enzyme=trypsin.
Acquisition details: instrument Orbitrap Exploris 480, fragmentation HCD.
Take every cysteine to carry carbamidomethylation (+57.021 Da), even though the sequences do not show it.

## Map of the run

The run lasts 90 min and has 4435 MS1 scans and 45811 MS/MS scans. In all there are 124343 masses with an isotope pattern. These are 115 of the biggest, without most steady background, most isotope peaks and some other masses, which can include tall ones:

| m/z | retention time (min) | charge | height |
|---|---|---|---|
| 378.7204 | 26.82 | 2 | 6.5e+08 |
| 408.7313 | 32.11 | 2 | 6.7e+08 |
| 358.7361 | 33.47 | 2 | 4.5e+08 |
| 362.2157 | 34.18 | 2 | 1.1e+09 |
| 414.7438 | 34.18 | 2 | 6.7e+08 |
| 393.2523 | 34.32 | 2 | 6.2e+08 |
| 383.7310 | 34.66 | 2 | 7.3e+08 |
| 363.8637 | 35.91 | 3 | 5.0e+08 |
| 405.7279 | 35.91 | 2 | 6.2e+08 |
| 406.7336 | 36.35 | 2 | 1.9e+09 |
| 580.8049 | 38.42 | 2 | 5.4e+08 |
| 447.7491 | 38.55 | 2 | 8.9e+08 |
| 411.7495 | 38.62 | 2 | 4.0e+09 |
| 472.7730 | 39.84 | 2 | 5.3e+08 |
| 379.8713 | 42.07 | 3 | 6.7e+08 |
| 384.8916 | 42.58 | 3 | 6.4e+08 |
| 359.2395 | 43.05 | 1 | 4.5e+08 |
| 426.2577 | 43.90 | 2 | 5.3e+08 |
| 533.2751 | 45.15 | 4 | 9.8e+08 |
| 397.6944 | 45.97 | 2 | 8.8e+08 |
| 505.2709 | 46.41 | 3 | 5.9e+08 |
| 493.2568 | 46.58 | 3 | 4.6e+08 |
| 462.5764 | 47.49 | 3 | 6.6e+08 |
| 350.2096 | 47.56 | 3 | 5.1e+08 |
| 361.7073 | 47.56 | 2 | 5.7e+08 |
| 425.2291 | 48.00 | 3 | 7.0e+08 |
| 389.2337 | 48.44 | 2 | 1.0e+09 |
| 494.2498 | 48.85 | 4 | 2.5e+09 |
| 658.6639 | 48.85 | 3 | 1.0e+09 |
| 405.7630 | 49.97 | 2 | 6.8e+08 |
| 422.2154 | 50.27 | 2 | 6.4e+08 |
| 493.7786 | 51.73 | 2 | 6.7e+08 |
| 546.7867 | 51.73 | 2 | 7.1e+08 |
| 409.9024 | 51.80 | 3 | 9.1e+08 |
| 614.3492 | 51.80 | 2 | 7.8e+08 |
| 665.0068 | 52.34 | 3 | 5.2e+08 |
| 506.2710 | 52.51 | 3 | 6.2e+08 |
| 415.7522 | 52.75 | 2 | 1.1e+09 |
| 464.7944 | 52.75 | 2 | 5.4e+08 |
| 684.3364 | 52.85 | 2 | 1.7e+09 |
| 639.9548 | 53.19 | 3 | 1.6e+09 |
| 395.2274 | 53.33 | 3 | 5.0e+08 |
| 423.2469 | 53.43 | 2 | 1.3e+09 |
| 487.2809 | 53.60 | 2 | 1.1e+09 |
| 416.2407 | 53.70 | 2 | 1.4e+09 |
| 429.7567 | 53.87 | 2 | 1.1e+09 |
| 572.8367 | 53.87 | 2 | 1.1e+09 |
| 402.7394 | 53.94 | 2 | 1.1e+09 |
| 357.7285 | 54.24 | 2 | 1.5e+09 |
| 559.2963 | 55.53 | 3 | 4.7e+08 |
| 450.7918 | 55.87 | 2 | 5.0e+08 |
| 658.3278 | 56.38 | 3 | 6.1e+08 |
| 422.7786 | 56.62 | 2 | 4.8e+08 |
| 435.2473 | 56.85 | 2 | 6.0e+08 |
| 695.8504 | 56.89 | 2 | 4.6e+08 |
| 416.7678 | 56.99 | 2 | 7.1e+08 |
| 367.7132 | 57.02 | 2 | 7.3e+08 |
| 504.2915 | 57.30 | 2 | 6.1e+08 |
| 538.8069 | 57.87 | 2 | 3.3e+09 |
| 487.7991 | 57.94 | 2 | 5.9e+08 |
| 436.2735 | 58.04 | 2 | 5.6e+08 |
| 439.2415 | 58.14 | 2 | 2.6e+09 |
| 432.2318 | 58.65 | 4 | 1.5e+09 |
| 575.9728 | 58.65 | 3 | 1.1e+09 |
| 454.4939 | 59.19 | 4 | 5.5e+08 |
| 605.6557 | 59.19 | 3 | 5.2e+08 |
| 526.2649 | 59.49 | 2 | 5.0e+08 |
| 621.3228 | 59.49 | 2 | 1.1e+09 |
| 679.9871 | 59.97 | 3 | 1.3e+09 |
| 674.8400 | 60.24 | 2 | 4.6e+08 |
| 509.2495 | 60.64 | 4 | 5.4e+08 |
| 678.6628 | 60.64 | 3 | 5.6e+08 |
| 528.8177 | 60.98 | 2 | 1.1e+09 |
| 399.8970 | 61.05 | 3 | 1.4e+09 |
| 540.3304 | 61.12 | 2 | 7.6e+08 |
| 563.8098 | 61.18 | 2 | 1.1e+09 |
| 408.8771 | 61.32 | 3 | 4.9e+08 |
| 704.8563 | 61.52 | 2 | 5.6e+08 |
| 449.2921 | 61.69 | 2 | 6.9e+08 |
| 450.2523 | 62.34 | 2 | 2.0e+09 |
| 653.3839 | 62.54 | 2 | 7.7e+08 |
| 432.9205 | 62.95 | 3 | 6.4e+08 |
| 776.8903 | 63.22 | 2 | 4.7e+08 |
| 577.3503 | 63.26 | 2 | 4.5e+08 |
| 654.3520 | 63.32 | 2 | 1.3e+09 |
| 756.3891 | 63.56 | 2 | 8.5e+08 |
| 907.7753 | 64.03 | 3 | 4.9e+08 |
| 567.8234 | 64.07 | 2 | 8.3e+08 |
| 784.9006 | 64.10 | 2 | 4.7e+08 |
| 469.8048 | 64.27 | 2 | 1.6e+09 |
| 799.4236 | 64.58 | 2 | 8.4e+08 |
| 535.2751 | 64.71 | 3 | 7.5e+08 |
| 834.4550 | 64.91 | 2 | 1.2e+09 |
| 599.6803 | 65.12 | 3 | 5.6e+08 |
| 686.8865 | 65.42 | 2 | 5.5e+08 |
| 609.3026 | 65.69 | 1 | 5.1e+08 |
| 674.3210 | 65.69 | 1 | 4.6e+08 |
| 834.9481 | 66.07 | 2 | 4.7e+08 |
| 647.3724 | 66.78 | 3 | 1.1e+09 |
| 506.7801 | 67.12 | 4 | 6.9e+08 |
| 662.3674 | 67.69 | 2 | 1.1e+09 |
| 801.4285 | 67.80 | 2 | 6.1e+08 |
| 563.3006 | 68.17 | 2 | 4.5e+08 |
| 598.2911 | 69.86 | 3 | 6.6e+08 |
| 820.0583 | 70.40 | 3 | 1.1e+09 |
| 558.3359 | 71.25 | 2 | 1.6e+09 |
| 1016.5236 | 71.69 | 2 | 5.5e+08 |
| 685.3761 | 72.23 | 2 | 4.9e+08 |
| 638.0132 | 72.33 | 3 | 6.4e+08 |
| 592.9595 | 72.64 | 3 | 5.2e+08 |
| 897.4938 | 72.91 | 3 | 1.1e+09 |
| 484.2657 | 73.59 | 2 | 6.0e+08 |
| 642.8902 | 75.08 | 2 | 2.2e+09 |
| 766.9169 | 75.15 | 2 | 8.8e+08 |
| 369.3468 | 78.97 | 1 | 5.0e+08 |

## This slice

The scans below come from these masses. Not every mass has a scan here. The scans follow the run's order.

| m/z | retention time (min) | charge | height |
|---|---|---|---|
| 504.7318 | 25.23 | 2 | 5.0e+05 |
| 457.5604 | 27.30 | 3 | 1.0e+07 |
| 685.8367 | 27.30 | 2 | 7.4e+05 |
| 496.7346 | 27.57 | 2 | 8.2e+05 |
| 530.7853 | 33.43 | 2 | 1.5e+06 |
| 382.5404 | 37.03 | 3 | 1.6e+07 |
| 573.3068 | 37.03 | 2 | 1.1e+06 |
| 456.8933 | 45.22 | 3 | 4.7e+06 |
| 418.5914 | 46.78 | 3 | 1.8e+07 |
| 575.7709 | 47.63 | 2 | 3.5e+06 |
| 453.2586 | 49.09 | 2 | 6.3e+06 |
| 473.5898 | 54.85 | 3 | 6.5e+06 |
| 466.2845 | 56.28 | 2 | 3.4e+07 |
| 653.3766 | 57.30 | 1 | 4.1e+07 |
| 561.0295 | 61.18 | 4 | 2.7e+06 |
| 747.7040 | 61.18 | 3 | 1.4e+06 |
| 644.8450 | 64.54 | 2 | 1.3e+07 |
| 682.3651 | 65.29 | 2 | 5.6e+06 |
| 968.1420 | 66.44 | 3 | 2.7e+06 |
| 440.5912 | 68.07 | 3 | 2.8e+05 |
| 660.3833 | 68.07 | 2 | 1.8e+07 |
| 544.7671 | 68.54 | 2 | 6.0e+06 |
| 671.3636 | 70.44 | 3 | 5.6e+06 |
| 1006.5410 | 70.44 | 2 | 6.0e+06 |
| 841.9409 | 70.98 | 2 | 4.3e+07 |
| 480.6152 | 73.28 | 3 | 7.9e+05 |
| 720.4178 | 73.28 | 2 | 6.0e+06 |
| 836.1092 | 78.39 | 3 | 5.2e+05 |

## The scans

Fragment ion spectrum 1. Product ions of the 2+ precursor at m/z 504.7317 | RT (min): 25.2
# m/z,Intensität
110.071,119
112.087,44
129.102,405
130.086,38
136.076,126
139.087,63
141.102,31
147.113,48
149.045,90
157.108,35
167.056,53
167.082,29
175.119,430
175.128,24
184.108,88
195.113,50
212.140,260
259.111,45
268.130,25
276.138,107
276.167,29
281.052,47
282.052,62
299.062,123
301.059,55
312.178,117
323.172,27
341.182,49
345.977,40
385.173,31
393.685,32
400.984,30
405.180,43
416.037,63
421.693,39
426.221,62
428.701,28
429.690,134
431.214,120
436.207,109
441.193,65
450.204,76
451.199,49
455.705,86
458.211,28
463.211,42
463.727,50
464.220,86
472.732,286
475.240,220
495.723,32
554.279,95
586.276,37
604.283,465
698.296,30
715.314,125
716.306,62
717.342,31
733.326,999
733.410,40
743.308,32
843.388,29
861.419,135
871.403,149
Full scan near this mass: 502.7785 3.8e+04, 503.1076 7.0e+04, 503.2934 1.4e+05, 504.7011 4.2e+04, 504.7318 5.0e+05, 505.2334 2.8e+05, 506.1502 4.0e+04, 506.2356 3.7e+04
Assigned peaks: 175.12 y1 | 312.18 y2 | 475.24 y3 | 604.28 y4 | 733.33 y5 | 861.42 y6 | 431.21 y6++ | 276.14 b2 | 405.18 b3 | 157.11 y1-H2O | 458.21 y3-NH3 | 586.28 y4-H2O | 715.31 y5-H2O | 716.31 y5-NH3 | 212.14 b2-CH4SO | 259.11 b2-NH3 | 341.18 b3-CH4SO | 472.73 precursor-CH4SO++ | 495.72 precursor-H2O++ | 110.07 imm(H) | 112.09 imm(R-NH3) | 136.08 imm(Y)
Ranking:
1) M(+15.99)KEEYHR (prob. 99%)

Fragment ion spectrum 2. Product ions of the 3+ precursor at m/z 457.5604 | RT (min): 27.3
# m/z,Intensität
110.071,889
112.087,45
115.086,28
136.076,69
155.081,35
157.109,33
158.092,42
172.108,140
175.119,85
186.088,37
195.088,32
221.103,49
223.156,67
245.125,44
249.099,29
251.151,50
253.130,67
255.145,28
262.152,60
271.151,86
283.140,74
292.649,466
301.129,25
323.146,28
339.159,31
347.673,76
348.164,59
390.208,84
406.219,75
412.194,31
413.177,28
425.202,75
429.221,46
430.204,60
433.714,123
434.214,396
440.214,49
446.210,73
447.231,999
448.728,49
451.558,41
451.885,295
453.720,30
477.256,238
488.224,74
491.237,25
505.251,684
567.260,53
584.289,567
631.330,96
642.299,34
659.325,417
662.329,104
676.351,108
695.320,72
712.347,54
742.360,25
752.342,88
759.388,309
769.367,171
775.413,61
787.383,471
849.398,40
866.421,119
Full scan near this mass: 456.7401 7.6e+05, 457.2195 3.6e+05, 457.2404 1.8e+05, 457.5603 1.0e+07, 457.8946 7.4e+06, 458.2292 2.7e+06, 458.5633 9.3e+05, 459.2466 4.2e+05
Assigned peaks: 175.12 y1 | 262.15 y2 | 390.21 y3 | 447.23 y4 | 584.29 y5 | 292.65 y5++ | 712.35 y6 | 769.37 y7 | 866.42 y8 | 433.71 y8++ | 271.15 b2 | 434.21 b3 | 505.25 b4 | 253.13 b4++ | 659.33 b6 | 787.38 b7 | 491.24 b9++ | 157.11 y1-H2O | 158.09 y1-NH3 | 245.13 y2-NH3 | 429.22 y4-H2O | 430.20 y4-NH3 | 567.26 y5-NH3 | 695.32 y6-NH3 | 347.67 y6-H2O++ | 348.16 y6-NH3++ | 752.34 y7-NH3 | 849.40 y8-NH3 | 425.20 y8-NH3++ | 488.22 b4-NH3 | 642.30 b6-NH3 | 453.72 b8-H2O++ | 406.22 a3 | 477.26 a4 | 631.33 a6 | 759.39 a7 | 451.56 precursor-H2O+++ | 451.89 precursor-NH3+++ | 155.08 internal-PG | 186.09 internal-GQ | 195.09 internal-HG | 283.14 internal-PGQ | 323.15 internal-GQH | 110.07 imm(H) | 112.09 imm(R-NH3) | 136.08 imm(Y)
Ranking:
1) RNYAPGQHGQSR (prob. 99%)

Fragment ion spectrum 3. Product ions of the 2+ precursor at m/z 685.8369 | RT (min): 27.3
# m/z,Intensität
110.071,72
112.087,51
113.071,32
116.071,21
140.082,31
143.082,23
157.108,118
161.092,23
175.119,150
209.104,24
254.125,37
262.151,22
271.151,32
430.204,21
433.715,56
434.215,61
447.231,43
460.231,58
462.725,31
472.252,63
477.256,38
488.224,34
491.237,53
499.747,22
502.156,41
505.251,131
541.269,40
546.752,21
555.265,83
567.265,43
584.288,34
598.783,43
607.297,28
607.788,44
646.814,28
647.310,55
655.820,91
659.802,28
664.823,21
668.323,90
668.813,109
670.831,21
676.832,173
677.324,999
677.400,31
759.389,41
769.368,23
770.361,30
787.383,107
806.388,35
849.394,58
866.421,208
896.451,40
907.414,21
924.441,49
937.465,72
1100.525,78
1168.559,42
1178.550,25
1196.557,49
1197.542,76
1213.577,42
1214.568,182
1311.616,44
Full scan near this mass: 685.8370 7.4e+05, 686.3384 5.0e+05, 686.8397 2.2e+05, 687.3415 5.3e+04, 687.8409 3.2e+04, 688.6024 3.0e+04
Same neutral mass as scan 2, in a different charge state and at about the same time. The peaks in common include that scan's b9++, y1, y2, y4, y5, y7, y8 and y8++.
Assigned peaks: 175.12 y1 | 262.15 y2 | 447.23 y4 | 584.29 y5 | 769.37 y7 | 866.42 y8 | 433.72 y8++ | 937.47 y9 | 1100.53 y10 | 1214.57 y11 | 607.79 y11++ | 271.15 b2 | 434.22 b3 | 505.25 b4 | 787.38 b7 | 924.44 b8 | 462.73 b8++ | 491.24 b9++ | 555.27 b10++ | 1196.56 b11 | 598.78 b11++ | 157.11 y1-H2O | 430.20 y4-NH3 | 567.27 y5-NH3 | 849.39 y8-NH3 | 460.23 y9-H2O++ | 1197.54 y11-NH3 | 254.13 b2-NH3 | 488.22 b4-NH3 | 770.36 b7-NH3 | 907.41 b8-NH3 | 546.75 b10-NH3++ | 1178.55 b11-H2O | 477.26 a4 | 759.39 a7 | 896.45 a8 | 1168.56 a11 | 676.83 precursor-H2O++ | 677.32 precursor-NH3++ | 110.07 imm(H) | 112.09 imm(R-NH3)
Ranking:
1) RNYAPGQHGQSR (prob. 99%)

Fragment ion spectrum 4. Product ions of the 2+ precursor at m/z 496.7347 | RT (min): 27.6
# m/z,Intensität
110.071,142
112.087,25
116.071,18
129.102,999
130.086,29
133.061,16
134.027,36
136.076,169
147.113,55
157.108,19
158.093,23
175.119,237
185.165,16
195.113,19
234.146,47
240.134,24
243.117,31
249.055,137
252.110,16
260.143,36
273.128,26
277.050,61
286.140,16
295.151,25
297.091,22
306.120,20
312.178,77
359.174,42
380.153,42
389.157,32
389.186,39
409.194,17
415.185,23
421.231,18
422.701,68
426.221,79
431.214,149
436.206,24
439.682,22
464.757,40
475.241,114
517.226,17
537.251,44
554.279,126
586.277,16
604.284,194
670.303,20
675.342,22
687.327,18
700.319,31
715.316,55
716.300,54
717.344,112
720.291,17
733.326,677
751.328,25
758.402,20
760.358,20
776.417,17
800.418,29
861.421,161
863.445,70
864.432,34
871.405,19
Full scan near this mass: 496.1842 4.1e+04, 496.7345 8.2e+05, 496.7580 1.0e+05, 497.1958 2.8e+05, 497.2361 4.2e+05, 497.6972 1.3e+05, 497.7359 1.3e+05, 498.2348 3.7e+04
Compared with scan 1, the neutral mass is about 15.99 Da lighter. The peaks in common include scan 1's y1, y2, y3, y4, y5, y6 and y6++. Shifted by that mass: scan 1's b2 to 260.14, b3 to 389.19.
Assigned peaks: 175.12 y1 | 312.18 y2 | 475.24 y3 | 604.28 y4 | 733.33 y5 | 861.42 y6 | 431.21 y6++ | 260.14 b2 | 389.19 b3 | 157.11 y1-H2O | 158.09 y1-NH3 | 295.15 y2-NH3 | 586.28 y4-H2O | 715.32 y5-H2O | 716.30 y5-NH3 | 422.70 y6-NH3++ | 243.12 b2-NH3 | 110.07 imm(H) | 112.09 imm(R-NH3) | 136.08 imm(Y)
Ranking:
1) MKEEYHR (prob. 99%)

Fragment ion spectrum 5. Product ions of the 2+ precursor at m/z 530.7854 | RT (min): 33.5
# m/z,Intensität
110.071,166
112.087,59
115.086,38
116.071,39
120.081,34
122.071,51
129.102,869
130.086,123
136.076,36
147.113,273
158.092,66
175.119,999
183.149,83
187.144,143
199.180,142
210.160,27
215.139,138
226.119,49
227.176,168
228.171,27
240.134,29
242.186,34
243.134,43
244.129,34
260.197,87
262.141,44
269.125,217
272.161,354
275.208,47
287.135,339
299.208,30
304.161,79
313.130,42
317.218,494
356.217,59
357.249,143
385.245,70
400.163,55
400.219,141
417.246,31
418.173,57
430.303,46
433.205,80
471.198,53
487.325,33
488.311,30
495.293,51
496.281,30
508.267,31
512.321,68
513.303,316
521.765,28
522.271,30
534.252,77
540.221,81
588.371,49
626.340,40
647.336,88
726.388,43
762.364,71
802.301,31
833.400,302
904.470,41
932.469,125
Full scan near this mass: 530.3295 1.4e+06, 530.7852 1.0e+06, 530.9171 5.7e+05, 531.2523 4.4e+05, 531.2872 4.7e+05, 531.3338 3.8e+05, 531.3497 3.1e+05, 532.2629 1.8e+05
Assigned peaks: 147.11 y1 | 262.14 y2 | 433.21 y4 | 534.25 y5 | 647.34 y6 | 762.36 y7 | 833.40 y8 | 932.47 y9 | 228.17 b2 | 299.21 b3 | 400.22 b8++ | 129.10 y1-H2O | 130.09 y1-NH3 | 244.13 y2-H2O | 210.16 b2-H2O | 522.27 precursor-NH3++
Ranking:
1) KVADLTGNDK (prob. 99%)

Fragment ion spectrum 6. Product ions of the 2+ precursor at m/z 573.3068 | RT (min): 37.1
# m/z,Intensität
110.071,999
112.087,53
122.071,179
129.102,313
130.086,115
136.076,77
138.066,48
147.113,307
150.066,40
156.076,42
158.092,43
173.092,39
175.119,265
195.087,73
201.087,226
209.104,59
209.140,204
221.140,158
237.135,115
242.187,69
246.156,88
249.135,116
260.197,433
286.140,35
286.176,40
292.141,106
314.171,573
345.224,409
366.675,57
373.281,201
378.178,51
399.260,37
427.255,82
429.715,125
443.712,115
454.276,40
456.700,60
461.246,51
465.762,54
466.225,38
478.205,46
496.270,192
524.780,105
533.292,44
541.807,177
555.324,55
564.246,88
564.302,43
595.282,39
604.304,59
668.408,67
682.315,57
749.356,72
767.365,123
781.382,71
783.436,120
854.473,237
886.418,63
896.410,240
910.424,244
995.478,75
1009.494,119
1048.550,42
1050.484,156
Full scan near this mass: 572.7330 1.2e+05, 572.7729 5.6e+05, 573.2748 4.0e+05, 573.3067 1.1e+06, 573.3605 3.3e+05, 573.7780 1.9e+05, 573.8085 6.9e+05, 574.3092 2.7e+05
Assigned peaks: 147.11 y1 | 260.20 y2 | 454.28 y4 | 555.32 y5 | 668.41 y6 | 783.44 y7 | 854.47 y8 | 496.27 y9++ | 1048.55 y10 | 524.78 y10++ | 292.14 b3 | 478.21 b5 | 749.36 b8 | 886.42 b9 | 443.71 b9++ | 129.10 y1-H2O | 130.09 y1-NH3 | 242.19 y2-H2O | 564.30 precursor-H2O++ | 110.07 imm(H)
Ranking:
1) PGHADLTGHLK (prob. 99%)

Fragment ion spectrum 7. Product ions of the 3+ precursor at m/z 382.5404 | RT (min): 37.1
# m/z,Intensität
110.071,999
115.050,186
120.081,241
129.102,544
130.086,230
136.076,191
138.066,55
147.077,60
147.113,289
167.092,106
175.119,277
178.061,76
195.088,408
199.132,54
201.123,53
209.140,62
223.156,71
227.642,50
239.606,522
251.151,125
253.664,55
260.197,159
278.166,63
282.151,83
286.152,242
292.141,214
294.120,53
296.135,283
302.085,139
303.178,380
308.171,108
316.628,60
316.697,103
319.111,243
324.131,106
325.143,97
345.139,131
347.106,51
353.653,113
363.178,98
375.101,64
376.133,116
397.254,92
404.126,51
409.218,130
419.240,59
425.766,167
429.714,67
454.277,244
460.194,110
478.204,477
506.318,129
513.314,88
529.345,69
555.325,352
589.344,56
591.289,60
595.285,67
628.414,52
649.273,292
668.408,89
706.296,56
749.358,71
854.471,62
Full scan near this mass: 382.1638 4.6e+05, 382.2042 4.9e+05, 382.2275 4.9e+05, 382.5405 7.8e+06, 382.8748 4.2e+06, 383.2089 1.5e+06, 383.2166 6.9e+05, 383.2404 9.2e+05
The same neutral mass as scan 6, in a different charge state and at about the same time. Recurring here: that scan's b5, b8, y1, y2, y4, y5, y6 and y8.
Assigned peaks: 147.11 y1 | 260.20 y2 | 397.25 y3 | 199.13 y3++ | 454.28 y4 | 227.64 y4++ | 555.33 y5 | 278.17 y5++ | 668.41 y6 | 854.47 y8 | 292.14 b3 | 363.18 b4 | 478.20 b5 | 239.61 b5++ | 591.29 b6 | 749.36 b8 | 129.10 y1-H2O | 130.09 y1-NH3 | 460.19 b5-H2O | 167.09 internal-GH-CO | 195.09 internal-GH | 223.16 internal-HL-CO | 251.15 internal-HL | 296.14 internal-TGH | 308.17 internal-GHL | 324.13 internal-HAD | 409.22 internal-LTGH | 110.07 imm(H)
Ranking:
1) PGHADLTGHLK (prob. 99%)

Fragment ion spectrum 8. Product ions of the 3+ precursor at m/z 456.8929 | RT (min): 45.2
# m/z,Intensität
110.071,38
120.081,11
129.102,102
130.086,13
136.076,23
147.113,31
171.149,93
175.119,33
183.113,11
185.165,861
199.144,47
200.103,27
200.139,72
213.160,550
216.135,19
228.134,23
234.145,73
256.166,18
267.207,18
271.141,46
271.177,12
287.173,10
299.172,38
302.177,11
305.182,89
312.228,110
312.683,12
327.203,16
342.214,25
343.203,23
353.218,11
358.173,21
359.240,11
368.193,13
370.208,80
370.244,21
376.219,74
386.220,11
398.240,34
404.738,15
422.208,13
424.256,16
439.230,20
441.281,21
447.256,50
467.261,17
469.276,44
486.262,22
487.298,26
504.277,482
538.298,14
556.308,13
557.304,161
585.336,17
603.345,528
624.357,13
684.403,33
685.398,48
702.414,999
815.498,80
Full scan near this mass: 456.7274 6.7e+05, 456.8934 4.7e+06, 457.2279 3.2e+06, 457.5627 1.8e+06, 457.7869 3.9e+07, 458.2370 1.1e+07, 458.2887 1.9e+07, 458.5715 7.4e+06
Assigned peaks: 175.12 y1 | 359.24 y3 | 487.30 y4 | 624.36 y5 | 312.68 y5++ | 386.22 y6++ | 271.18 y2-NH3 | 342.21 y3-NH3 | 110.07 imm(H) | 120.08 imm(F)
Ranking:
1) NPGEAEFHQALR (prob. 90%)
Probable co-eluting peptide: VIVVGAAASK, charge 2, m/z 457.79; its peaks: 147.11 y1 | 213.16 b2 | 234.15 y2 | 305.18 y3 | 312.23 b3 | 376.22 y4 | 447.26 y5 | 504.28 y6 | 603.35 y7 | 702.41 y8 | 815.50 y9

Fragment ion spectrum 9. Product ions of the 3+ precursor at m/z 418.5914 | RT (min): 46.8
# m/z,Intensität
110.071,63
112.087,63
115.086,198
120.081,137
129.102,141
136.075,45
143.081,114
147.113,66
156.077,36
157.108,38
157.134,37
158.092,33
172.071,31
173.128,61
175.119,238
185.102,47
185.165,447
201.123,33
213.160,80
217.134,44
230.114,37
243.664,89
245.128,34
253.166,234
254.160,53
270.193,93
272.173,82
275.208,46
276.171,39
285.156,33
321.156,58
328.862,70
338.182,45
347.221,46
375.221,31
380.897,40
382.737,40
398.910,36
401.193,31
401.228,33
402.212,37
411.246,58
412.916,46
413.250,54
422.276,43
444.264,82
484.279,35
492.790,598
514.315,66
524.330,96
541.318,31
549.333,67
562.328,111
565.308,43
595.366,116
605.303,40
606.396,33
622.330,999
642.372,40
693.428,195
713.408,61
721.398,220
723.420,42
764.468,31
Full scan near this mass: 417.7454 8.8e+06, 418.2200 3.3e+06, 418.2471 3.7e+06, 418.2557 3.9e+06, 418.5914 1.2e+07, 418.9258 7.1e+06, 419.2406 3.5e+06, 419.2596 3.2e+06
Assigned peaks: 175.12 y1 | 272.17 y2 | 444.26 y7++ | 492.79 y8++ | 328.86 y8+++ | 380.90 y9+++ | 270.19 b2 | 514.32 b4 | 642.37 b5 | 713.41 b6 | 157.11 y1-H2O | 158.09 y1-NH3 | 254.16 y2-H2O | 411.25 y3-NH3 | 524.33 y4-NH3 | 595.37 y5-NH3 | 723.42 y6-NH3 | 484.28 y8-NH3++ | 562.33 y9-NH3++ | 253.17 b2-NH3 | 412.92 precursor-NH3+++ | 401.23 internal-RPF | 112.09 imm(R-NH3) | 120.08 imm(F) | 413.25 precursor-NH3+++ iso1
Ranking:
1) IRPFQAIRPR (prob. 99%)

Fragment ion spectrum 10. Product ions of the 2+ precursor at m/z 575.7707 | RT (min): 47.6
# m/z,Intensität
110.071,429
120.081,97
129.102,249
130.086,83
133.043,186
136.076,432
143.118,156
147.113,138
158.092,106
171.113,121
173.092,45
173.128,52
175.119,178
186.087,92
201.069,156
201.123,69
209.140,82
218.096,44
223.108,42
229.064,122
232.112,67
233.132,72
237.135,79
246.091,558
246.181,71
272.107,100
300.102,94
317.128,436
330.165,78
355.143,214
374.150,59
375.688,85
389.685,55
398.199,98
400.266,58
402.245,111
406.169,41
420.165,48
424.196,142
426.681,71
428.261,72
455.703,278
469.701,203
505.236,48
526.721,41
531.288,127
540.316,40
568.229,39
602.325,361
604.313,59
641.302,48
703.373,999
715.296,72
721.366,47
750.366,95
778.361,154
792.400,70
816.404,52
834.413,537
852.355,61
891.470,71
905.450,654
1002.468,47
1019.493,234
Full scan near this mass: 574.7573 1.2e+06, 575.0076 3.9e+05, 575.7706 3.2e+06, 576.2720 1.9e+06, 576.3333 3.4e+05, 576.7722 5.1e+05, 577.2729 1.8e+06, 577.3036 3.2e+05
Assigned peaks: 175.12 y1 | 402.25 y3 | 531.29 y4 | 602.33 y5 | 703.37 y6 | 834.41 y7 | 905.45 y8 | 1019.49 y9 | 246.09 b2 | 317.13 b3 | 158.09 y1-NH3 | 816.40 y7-H2O | 1002.47 y9-NH3 | 229.06 b2-NH3 | 300.10 b3-NH3 | 218.10 a2 | 173.09 internal-TA | 186.09 internal-NA
Ranking:
1) MNAMTAENLR (prob. 99%)

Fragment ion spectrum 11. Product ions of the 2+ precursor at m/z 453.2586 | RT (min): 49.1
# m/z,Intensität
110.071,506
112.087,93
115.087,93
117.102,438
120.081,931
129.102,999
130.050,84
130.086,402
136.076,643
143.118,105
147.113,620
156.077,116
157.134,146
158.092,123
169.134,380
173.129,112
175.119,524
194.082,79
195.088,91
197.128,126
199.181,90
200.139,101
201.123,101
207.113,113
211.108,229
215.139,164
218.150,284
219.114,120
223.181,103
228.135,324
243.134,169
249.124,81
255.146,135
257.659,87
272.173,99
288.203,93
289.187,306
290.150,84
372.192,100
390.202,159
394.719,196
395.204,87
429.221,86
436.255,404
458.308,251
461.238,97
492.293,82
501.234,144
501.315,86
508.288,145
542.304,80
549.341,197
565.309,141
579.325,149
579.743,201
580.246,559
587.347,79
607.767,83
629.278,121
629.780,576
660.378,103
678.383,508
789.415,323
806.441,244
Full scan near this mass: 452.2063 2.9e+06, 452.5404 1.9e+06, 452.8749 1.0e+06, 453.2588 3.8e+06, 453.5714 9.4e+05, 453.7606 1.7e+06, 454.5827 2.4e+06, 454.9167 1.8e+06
Assigned peaks: 147.11 y1 | 218.15 y2 | 289.19 y3 | 436.26 y4 | 549.34 y5 | 678.38 y6 | 806.44 y7 | 228.14 b2 | 129.10 y1-H2O | 130.09 y1-NH3 | 201.12 y2-NH3 | 660.38 y6-H2O | 789.42 y7-NH3 | 394.72 y7-H2O++ | 211.11 b2-NH3 | 200.14 a2 | 290.15 internal-FAA | 372.19 internal-EIF-H2O | 390.20 internal-EIF | 461.24 internal-EIFA | 120.08 imm(F)
Ranking:
1) VQEIFAAK (prob. 99%)

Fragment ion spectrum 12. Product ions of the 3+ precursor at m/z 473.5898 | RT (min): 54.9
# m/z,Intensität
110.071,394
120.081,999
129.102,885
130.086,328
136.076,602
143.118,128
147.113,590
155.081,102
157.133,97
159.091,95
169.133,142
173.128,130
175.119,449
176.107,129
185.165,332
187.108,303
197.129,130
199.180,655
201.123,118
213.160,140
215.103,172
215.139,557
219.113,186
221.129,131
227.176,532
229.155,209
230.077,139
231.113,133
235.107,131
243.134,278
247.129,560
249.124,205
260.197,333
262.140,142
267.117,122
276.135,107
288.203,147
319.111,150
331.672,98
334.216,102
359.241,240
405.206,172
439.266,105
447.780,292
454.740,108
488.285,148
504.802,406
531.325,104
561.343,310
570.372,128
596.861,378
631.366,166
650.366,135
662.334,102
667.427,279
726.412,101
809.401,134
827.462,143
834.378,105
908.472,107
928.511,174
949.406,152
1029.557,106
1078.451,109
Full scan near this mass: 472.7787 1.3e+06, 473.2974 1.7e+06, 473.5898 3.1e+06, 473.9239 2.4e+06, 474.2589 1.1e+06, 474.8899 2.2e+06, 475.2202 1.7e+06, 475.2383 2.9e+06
Assigned peaks: 147.11 y1 | 262.14 y2 | 726.41 y6 | 827.46 y7 | 928.51 y8 | 1029.56 y9 | 243.13 b2 | 129.10 y1-H2O | 130.09 y1-NH3 | 215.14 a2 | 110.07 imm(H) | 120.08 imm(F)
Ranking:
1) IEFTTTTHLIDK (prob. 99%)
Probable co-eluting peptide: RHVGPDFVVITPGIRPK, charge 4, m/z 472.78; its peaks: 570.37 y5 | 662.33 b6 | 667.43 y6 | 809.40 b7 | 908.47 b8

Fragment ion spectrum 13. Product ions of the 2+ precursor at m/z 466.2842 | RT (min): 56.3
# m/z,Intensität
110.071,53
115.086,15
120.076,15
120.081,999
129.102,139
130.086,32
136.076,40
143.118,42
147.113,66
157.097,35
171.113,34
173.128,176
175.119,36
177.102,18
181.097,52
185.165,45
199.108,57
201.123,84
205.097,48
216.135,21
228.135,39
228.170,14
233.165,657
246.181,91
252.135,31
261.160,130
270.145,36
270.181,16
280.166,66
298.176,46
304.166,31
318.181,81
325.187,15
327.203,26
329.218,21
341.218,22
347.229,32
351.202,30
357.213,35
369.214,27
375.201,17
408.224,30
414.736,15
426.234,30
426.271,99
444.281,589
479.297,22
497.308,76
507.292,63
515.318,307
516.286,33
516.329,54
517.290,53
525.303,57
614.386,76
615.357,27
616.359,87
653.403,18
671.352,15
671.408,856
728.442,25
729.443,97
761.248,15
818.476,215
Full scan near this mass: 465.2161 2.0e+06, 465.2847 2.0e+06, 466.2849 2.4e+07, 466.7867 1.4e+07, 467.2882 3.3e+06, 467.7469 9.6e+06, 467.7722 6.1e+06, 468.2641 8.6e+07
Assigned peaks: 147.11 y1 | 246.18 y2 | 347.23 y3 | 444.28 y4 | 515.32 y5 | 614.39 y6 | 671.41 y7 | 818.48 y8 | 261.16 b2 | 318.18 b3 | 129.10 y1-H2O | 130.09 y1-NH3 | 228.17 y2-H2O | 329.22 y3-H2O | 426.27 y4-H2O | 497.31 y5-H2O | 653.40 y7-H2O | 327.20 y7-H2O++ | 233.17 a2 | 143.12 internal-VA-CO | 157.10 internal-GV | 171.11 internal-VA | 173.13 internal-TV-CO | 177.10 internal-FG-CO | 181.10 internal-PT-H2O | 199.11 internal-PT | 201.12 internal-TV | 205.10 internal-FG | 228.14 internal-GVA | 252.14 internal-APT-H2O | 270.15 internal-APT | 280.17 internal-PTV-H2O | 298.18 internal-PTV | 304.17 internal-FGV | 325.19 internal-GVAP | 369.21 internal-VAPT | 375.20 internal-FGVA | 120.08 imm(F)
Ranking:
1) LFGVAPTVK (prob. 99%)

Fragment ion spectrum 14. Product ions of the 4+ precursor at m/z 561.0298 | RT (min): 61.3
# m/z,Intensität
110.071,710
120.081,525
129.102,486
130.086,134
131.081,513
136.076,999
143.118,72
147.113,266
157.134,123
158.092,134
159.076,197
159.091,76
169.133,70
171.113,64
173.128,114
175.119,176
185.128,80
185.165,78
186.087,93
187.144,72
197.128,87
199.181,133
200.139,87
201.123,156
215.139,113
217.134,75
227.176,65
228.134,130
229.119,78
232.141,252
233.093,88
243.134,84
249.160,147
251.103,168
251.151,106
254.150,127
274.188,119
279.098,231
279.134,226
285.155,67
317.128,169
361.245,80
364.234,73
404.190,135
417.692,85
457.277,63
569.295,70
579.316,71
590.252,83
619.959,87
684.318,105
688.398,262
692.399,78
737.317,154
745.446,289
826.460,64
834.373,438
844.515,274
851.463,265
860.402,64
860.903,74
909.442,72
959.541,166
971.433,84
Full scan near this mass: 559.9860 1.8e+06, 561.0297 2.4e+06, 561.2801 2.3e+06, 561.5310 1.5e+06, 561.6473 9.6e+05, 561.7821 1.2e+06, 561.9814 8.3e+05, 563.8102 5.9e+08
Assigned peaks: 175.12 y1 | 232.14 y2 | 404.19 y4 | 590.25 y6 | 737.32 y7 | 834.37 y8 | 417.69 y8++ | 971.43 y9 | 860.40 y15++ | 159.08 b2 | 158.09 y1-NH3 | 251.10 y5-H2O++ | 254.15 b3-H2O | 131.08 a2 | 157.13 internal-AI-CO | 185.13 internal-AI | 187.14 internal-TI-CO | 197.13 internal-TI-H2O | 199.18 internal-IL-CO | 215.14 internal-TI | 227.18 internal-IL | 243.13 internal-EI | 251.15 internal-LH | 364.23 internal-ILH | 110.07 imm(H) | 120.08 imm(F) | 136.08 imm(Y) | 860.90 y15++ iso1
Ranking:
1) SAILHYEIETIHPFADGN(+0.98)GR (prob. 90%)

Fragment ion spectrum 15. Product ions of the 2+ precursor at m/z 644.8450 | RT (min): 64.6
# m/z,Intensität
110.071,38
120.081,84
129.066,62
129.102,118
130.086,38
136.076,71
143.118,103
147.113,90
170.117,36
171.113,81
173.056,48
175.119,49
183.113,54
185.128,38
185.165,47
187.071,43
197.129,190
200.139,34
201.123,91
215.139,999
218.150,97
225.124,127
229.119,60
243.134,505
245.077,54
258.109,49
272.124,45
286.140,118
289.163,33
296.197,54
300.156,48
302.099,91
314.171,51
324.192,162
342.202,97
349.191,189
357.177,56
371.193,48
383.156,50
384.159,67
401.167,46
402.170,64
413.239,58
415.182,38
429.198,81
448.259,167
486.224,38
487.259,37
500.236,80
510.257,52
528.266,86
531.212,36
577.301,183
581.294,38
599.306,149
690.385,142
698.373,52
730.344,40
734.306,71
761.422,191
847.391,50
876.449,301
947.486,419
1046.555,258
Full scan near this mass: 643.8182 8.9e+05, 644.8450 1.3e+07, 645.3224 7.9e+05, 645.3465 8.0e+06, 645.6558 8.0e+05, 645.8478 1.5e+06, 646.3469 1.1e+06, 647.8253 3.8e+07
Assigned peaks: 147.11 y1 | 218.15 y2 | 349.19 y3 | 448.26 y4 | 577.30 y5 | 690.39 y6 | 761.42 y7 | 876.45 y8 | 947.49 y9 | 1046.56 y10 | 243.13 b2 | 342.20 b3 | 413.24 b4 | 528.27 b5 | 599.31 b6 | 129.10 y1-H2O | 130.09 y1-NH3 | 200.14 y2-H2O | 201.12 y2-NH3 | 225.12 b2-H2O | 324.19 b3-H2O | 510.26 b5-H2O | 581.29 b6-H2O | 215.14 a2 | 143.12 internal-VA-CO | 171.11 internal-VA | 185.13 internal-AI | 187.07 internal-AD | 229.12 internal-EV | 258.11 internal-ADA | 286.14 internal-VAD | 300.16 internal-DAI | 314.17 internal-AIE | 357.18 internal-VADA | 371.19 internal-ADAI | 429.20 internal-DAIE
Ranking:
1) EIVADAIEVMAK (prob. 99%)

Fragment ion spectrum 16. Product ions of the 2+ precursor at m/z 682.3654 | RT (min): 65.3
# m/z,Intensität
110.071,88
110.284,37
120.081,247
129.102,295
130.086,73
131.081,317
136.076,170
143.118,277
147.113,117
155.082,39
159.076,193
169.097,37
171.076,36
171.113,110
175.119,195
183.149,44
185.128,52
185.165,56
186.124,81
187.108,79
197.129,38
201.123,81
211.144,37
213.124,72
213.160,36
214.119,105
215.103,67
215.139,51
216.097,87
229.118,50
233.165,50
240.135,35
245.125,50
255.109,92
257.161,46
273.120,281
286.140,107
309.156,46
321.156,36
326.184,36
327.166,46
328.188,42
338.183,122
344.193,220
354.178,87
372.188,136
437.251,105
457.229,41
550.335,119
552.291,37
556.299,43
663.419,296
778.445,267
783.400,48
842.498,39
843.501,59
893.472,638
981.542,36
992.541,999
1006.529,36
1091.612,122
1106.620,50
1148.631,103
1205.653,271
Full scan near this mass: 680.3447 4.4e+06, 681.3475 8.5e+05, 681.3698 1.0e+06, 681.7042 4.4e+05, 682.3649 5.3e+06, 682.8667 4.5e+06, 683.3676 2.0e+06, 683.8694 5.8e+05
Assigned peaks: 175.12 y1 | 338.18 y2 | 437.25 y3 | 550.34 y4 | 663.42 y5 | 778.45 y6 | 893.47 y7 | 992.54 y8 | 1091.61 y9 | 1148.63 y10 | 1205.65 y11 | 159.08 b2 | 216.10 b3 | 273.12 b4 | 372.19 b5 | 321.16 y2-NH3 | 255.11 b4-H2O | 354.18 b5-H2O | 131.08 a2 | 245.13 a4 | 344.19 a5 | 185.17 internal-LV-CO | 187.11 internal-VD-CO | 201.12 internal-DL-CO | 213.16 internal-LV | 214.12 internal-GGV | 215.10 internal-VD | 229.12 internal-DL | 457.23 internal-DDLL | 136.08 imm(Y)
Ranking:
1) SAGGVVDDLLVYR (prob. 99%)

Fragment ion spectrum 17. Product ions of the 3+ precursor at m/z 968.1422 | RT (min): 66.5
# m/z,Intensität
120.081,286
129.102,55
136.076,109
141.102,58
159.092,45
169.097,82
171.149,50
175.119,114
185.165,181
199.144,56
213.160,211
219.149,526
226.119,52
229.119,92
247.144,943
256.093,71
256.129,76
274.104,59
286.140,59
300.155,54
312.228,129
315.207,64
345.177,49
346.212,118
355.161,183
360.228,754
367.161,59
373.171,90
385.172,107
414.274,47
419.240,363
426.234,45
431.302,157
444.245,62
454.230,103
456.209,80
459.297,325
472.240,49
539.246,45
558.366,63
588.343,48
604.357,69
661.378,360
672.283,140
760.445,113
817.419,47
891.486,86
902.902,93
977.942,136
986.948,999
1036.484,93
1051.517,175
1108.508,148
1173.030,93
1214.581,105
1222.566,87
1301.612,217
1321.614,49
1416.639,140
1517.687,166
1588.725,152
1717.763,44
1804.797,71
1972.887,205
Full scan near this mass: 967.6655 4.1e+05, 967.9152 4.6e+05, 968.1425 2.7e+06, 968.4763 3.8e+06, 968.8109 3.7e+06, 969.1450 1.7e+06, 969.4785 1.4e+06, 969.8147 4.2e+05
Assigned peaks: 175.12 y1 | 419.24 y3 | 604.36 y5 | 661.38 y6 | 760.45 y7 | 891.49 y8 | 1051.52 y9 | 1214.58 y10 | 1301.61 y11 | 1416.64 y12 | 1517.69 y13 | 1588.73 y14 | 1717.76 y15 | 1804.80 y16 | 902.90 y16++ | 1972.89 y18 | 986.95 y18++ | 1036.48 y19++ | 1108.51 y21++ | 1173.03 y22++ | 1222.57 y23++ | 247.14 b2 | 360.23 b3 | 459.30 b4 | 558.37 b5 | 977.94 y18-H2O++ | 219.15 a2 | 431.30 a4 | 141.10 internal-PA-CO | 169.10 internal-PA | 171.15 internal-VV-CO | 185.17 internal-VL-CO | 199.14 internal-VV | 213.16 internal-VL | 229.12 internal-VE | 256.09 internal-EGS-H2O | 256.13 internal-PAS | 274.10 internal-EGS | 286.14 internal-VEG | 312.23 internal-VLV | 373.17 internal-VEGS | 385.17 internal-PASE | 456.21 internal-PASEA | 120.08 imm(F) | 136.08 imm(Y)
Ranking:
1) FVLVVEGSVPASEATDSYCMVGGKPFR (prob. 99%)

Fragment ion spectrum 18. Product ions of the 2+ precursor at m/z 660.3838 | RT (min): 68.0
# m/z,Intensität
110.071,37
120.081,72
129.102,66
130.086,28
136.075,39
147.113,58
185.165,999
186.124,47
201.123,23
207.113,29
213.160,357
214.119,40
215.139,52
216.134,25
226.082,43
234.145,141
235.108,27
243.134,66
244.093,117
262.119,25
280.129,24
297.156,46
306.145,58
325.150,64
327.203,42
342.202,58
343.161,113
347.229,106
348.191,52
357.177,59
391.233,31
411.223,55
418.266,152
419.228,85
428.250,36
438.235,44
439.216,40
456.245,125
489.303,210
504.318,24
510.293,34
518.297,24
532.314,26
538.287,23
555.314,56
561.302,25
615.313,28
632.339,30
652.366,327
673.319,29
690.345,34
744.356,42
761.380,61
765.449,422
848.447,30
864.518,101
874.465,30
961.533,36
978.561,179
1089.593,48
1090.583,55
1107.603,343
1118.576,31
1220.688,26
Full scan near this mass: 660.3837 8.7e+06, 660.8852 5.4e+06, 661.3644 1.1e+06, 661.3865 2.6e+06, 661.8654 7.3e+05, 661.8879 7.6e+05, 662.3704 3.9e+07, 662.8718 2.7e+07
Assigned peaks: 147.11 y1 | 234.15 y2 | 347.23 y3 | 418.27 y4 | 489.30 y5 | 652.37 y6 | 765.45 y7 | 864.52 y8 | 978.56 y9 | 1107.60 y10 | 1220.69 y11 | 213.16 b2 | 342.20 b3 | 456.25 b4 | 555.31 b5 | 129.10 y1-H2O | 130.09 y1-NH3 | 216.13 y2-H2O | 961.53 y9-NH3 | 1089.59 y10-H2O | 1090.58 y10-NH3 | 438.24 b4-H2O | 439.22 b4-NH3 | 538.29 b5-NH3 | 185.17 a2 | 428.25 a4 | 186.12 internal-NV-CO | 201.12 internal-LS | 207.11 internal-YA-CO | 214.12 internal-NV | 215.14 internal-IE-CO | 226.08 internal-EN-H2O | 235.11 internal-YA | 243.13 internal-IE | 244.09 internal-EN | 306.15 internal-YAA | 325.15 internal-ENV-H2O | 327.20 internal-NVL | 343.16 internal-ENV | 348.19 internal-LYA | 357.18 internal-IEN | 419.23 internal-LYAA | 136.08 imm(Y)
Ranking:
1) VIENVLYAALSK (prob. 99%)

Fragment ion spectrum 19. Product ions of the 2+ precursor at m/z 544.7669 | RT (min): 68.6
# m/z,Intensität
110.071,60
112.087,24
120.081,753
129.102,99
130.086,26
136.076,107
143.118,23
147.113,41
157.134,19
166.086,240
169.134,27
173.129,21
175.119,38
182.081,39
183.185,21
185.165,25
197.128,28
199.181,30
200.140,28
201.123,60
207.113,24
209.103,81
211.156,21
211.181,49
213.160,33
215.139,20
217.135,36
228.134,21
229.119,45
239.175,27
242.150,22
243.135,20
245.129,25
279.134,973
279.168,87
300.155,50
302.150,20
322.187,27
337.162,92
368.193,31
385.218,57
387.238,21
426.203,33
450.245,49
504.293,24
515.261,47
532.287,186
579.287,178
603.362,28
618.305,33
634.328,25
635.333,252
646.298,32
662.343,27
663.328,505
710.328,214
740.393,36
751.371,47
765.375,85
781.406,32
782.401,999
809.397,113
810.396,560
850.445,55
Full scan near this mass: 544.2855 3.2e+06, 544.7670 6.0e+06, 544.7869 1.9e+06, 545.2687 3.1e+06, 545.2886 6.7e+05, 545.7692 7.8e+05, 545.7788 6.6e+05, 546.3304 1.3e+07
Assigned peaks: 182.08 y1 | 279.13 y2 | 426.20 y3 | 385.22 b3 | 532.29 b4 | 663.33 b5 | 810.40 b6 | 368.19 b3-NH3 | 515.26 b4-NH3 | 646.30 b5-NH3 | 504.29 a4 | 635.33 a5 | 782.40 a6 | 201.12 internal-VE-CO | 217.14 internal-FP-CO | 229.12 internal-VE | 245.13 internal-FP | 112.09 imm(R-NH3) | 120.08 imm(F) | 136.08 imm(Y)
Ranking:
1) RVEFMFPY (prob. 98%)

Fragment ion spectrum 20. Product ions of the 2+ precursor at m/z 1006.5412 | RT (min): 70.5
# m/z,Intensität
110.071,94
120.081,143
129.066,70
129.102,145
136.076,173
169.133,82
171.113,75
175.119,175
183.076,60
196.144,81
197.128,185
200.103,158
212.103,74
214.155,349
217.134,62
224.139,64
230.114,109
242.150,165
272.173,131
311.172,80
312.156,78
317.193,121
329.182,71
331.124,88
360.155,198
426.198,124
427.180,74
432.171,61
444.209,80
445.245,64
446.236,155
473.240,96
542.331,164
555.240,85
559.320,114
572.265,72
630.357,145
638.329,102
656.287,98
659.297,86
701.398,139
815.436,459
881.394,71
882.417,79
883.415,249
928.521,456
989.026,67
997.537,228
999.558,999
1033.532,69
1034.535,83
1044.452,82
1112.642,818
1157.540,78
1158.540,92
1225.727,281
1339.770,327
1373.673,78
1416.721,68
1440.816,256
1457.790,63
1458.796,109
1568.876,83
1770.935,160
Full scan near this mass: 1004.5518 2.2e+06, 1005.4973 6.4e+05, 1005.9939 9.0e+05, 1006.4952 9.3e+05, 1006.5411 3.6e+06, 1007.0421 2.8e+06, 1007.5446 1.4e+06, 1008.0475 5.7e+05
Assigned peaks: 175.12 y1 | 317.19 y3 | 446.24 y4 | 559.32 y5 | 630.36 y6 | 701.40 y7 | 815.44 y8 | 928.52 y9 | 999.56 y10 | 1112.64 y11 | 1225.73 y12 | 1339.77 y13 | 1440.82 y14 | 1568.88 y15 | 1770.94 y17 | 242.15 b2 | 329.18 b3 | 444.21 b4 | 572.27 b5 | 224.14 b2-H2O | 311.17 b3-H2O | 312.16 b3-NH3 | 426.20 b4-H2O | 427.18 b4-NH3 | 555.24 b5-NH3 | 656.29 b6-NH3 | 883.42 b8-NH3 | 214.16 a2 | 997.54 precursor-H2O++ | 212.10 internal-QT-H2O | 230.11 internal-QT | 331.12 internal-SDQ | 432.17 internal-SDQT
Ranking:
1) QISDQTNLLALNAAIEAAR (prob. 99%)

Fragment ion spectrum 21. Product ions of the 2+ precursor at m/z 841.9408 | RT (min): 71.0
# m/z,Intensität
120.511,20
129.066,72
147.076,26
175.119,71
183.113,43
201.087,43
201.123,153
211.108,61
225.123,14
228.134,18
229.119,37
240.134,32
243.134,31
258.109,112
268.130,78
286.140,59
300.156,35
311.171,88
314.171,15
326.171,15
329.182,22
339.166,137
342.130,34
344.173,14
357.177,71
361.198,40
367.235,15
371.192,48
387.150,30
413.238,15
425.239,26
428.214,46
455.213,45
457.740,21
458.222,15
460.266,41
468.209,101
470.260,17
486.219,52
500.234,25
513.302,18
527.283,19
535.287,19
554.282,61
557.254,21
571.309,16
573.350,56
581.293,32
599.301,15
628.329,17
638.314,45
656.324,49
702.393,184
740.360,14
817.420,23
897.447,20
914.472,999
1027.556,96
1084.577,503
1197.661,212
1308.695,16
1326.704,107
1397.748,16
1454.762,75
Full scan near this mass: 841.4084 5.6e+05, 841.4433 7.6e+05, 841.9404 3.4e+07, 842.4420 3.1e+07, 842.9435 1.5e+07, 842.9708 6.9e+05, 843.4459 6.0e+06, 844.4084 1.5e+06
Assigned peaks: 175.12 y1 | 361.20 y2 | 460.27 y3 | 573.35 y4 | 702.39 y5 | 817.42 y6 | 914.47 y7 | 457.74 y7++ | 1027.56 y8 | 1084.58 y9 | 1197.66 y10 | 1326.70 y11 | 1397.75 y12 | 1454.76 y13 | 229.12 b2 | 286.14 b3 | 357.18 b4 | 486.22 b5 | 599.30 b6 | 656.32 b7 | 344.17 y2-NH3 | 897.45 y7-NH3 | 1308.70 y11-H2O | 211.11 b2-H2O | 268.13 b3-H2O | 339.17 b4-H2O | 468.21 b5-H2O | 581.29 b6-H2O | 638.31 b7-H2O | 201.12 a2 | 329.18 a4 | 458.22 a5 | 571.31 a6 | 628.33 a7 | 129.07 internal-GA | 201.09 internal-AE | 225.12 internal-EL-H2O | 228.13 internal-VGA | 243.13 internal-EL | 258.11 internal-GAE | 300.16 internal-ELG | 314.17 internal-AEL | 326.17 internal-IPD | 342.13 internal-PDE | 371.19 internal-GAEL | 413.24 internal-ELGI | 455.21 internal-IPDE | 554.28 internal-PDEIV | 740.36 internal-PDEIVW
Ranking:
1) EVGAELGIPDEIVWR (prob. 99%)

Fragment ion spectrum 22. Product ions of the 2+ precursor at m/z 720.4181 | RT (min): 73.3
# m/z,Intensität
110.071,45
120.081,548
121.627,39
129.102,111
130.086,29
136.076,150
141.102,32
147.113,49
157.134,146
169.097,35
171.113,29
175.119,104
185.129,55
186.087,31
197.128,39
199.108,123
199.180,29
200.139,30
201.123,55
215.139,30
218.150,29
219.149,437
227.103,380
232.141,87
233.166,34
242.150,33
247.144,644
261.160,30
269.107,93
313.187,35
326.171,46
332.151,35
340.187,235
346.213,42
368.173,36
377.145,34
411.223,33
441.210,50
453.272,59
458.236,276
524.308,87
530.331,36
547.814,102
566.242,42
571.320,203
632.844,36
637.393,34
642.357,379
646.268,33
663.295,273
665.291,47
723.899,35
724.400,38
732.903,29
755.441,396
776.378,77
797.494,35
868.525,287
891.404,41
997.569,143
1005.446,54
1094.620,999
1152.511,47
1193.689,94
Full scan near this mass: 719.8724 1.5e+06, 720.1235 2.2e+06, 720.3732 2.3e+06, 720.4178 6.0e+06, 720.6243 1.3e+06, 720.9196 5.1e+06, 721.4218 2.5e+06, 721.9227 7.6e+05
Assigned peaks: 175.12 y1 | 232.14 y2 | 458.24 y4 | 571.32 y5 | 642.36 y6 | 755.44 y7 | 868.53 y8 | 997.57 y9 | 1094.62 y10 | 547.81 y10++ | 1193.69 y11 | 247.14 b2 | 346.21 b3 | 441.21 y4-NH3 | 219.15 a2 | 157.13 internal-LA-CO | 185.13 internal-LA | 197.13 internal-VP | 199.11 internal-PE-CO | 227.10 internal-PE | 326.17 internal-VPE | 340.19 internal-PEI | 411.22 internal-ALPE | 453.27 internal-PEIL | 524.31 internal-PEILA | 637.39 internal-PEILAL | 120.08 imm(F)
Ranking:
1) FVVPEILALPEGR (prob. 99%)

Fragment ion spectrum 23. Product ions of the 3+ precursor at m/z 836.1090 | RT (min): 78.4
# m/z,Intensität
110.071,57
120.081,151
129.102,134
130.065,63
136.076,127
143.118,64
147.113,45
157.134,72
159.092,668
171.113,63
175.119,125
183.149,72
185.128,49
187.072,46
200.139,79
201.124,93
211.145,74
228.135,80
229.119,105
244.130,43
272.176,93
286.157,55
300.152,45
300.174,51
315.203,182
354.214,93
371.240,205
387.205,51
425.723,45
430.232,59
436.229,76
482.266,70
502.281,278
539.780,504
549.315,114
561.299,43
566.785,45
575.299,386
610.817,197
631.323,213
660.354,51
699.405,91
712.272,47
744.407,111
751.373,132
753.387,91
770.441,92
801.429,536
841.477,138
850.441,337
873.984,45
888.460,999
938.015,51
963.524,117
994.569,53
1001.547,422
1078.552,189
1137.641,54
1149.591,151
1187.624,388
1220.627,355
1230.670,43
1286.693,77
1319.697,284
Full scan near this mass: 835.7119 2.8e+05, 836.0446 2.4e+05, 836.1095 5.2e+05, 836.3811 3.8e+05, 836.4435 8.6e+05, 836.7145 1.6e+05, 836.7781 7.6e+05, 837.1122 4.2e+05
Assigned peaks: 175.12 y1 | 371.24 y3 | 502.28 y4 | 631.32 y5 | 744.41 y6 | 801.43 y7 | 888.46 y8 | 1001.55 y9 | 1187.62 y10 | 1286.69 y11 | 228.14 b2 | 436.23 b4 | 549.32 b5 | 751.37 b7 | 850.44 b8 | 425.72 b8++ | 963.52 b9 | 482.27 b9++ | 1078.55 b10 | 539.78 b10++ | 1149.59 b11 | 575.30 b11++ | 1220.63 b12 | 610.82 b12++ | 1319.70 b13 | 660.35 b13++ | 753.39 b14++ | 354.21 y3-NH3 | 566.79 b11-NH3++ | 200.14 a2 | 143.12 internal-AV-CO | 157.13 internal-IA-CO | 171.11 internal-AV | 185.13 internal-IA | 187.07 internal-DA | 201.12 internal-IS | 229.12 internal-ID | 286.16 internal-VW | 387.21 internal-WLS | 110.07 imm(H) | 159.09 imm(W)
Ranking:
1) NIAHISDVIDAAVWLSGIEMPVR (prob. 99%)

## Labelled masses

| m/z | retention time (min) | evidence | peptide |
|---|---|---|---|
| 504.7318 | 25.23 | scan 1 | M(+15.99)KEEYHR |
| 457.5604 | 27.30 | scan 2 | RNYAPGQHGQSR |
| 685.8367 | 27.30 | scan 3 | RNYAPGQHGQSR |
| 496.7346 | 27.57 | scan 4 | MKEEYHR |
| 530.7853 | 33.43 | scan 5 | KVADLTGNDK |
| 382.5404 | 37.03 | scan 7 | PGHADLTGHLK |
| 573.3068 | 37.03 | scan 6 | PGHADLTGHLK |
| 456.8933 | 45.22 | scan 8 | NPGEAEFHQALR |
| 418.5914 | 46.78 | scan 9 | IRPFQAIRPR |
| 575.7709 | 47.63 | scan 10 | MNAMTAENLR |
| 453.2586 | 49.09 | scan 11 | VQEIFAAK |
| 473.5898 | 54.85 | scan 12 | IEFTTTTHLIDK |
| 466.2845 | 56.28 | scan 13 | LFGVAPTVK |
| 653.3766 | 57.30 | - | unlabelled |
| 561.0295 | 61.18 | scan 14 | SAILHYEIETIHPFADGN(+0.98)GR |
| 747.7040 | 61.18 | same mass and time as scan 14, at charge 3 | SAILHYEIETIHPFADGN(+0.98)GR |
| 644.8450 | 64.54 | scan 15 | EIVADAIEVMAK |
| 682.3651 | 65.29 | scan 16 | SAGGVVDDLLVYR |
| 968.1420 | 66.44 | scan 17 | FVLVVEGSVPASEATDSYCMVGGKPFR |
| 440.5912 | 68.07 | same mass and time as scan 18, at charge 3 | VIENVLYAALSK |
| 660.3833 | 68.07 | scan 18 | VIENVLYAALSK |
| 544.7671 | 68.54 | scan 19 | RVEFMFPY |
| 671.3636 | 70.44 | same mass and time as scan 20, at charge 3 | QISDQTNLLALNAAIEAAR |
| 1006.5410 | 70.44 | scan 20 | QISDQTNLLALNAAIEAAR |
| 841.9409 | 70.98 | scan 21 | EVGAELGIPDEIVWR |
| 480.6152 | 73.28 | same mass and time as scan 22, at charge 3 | FVVPEILALPEGR |
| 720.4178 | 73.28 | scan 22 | FVVPEILALPEGR |
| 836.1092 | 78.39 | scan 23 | NIAHISDVIDAAVWLSGIEMPVR |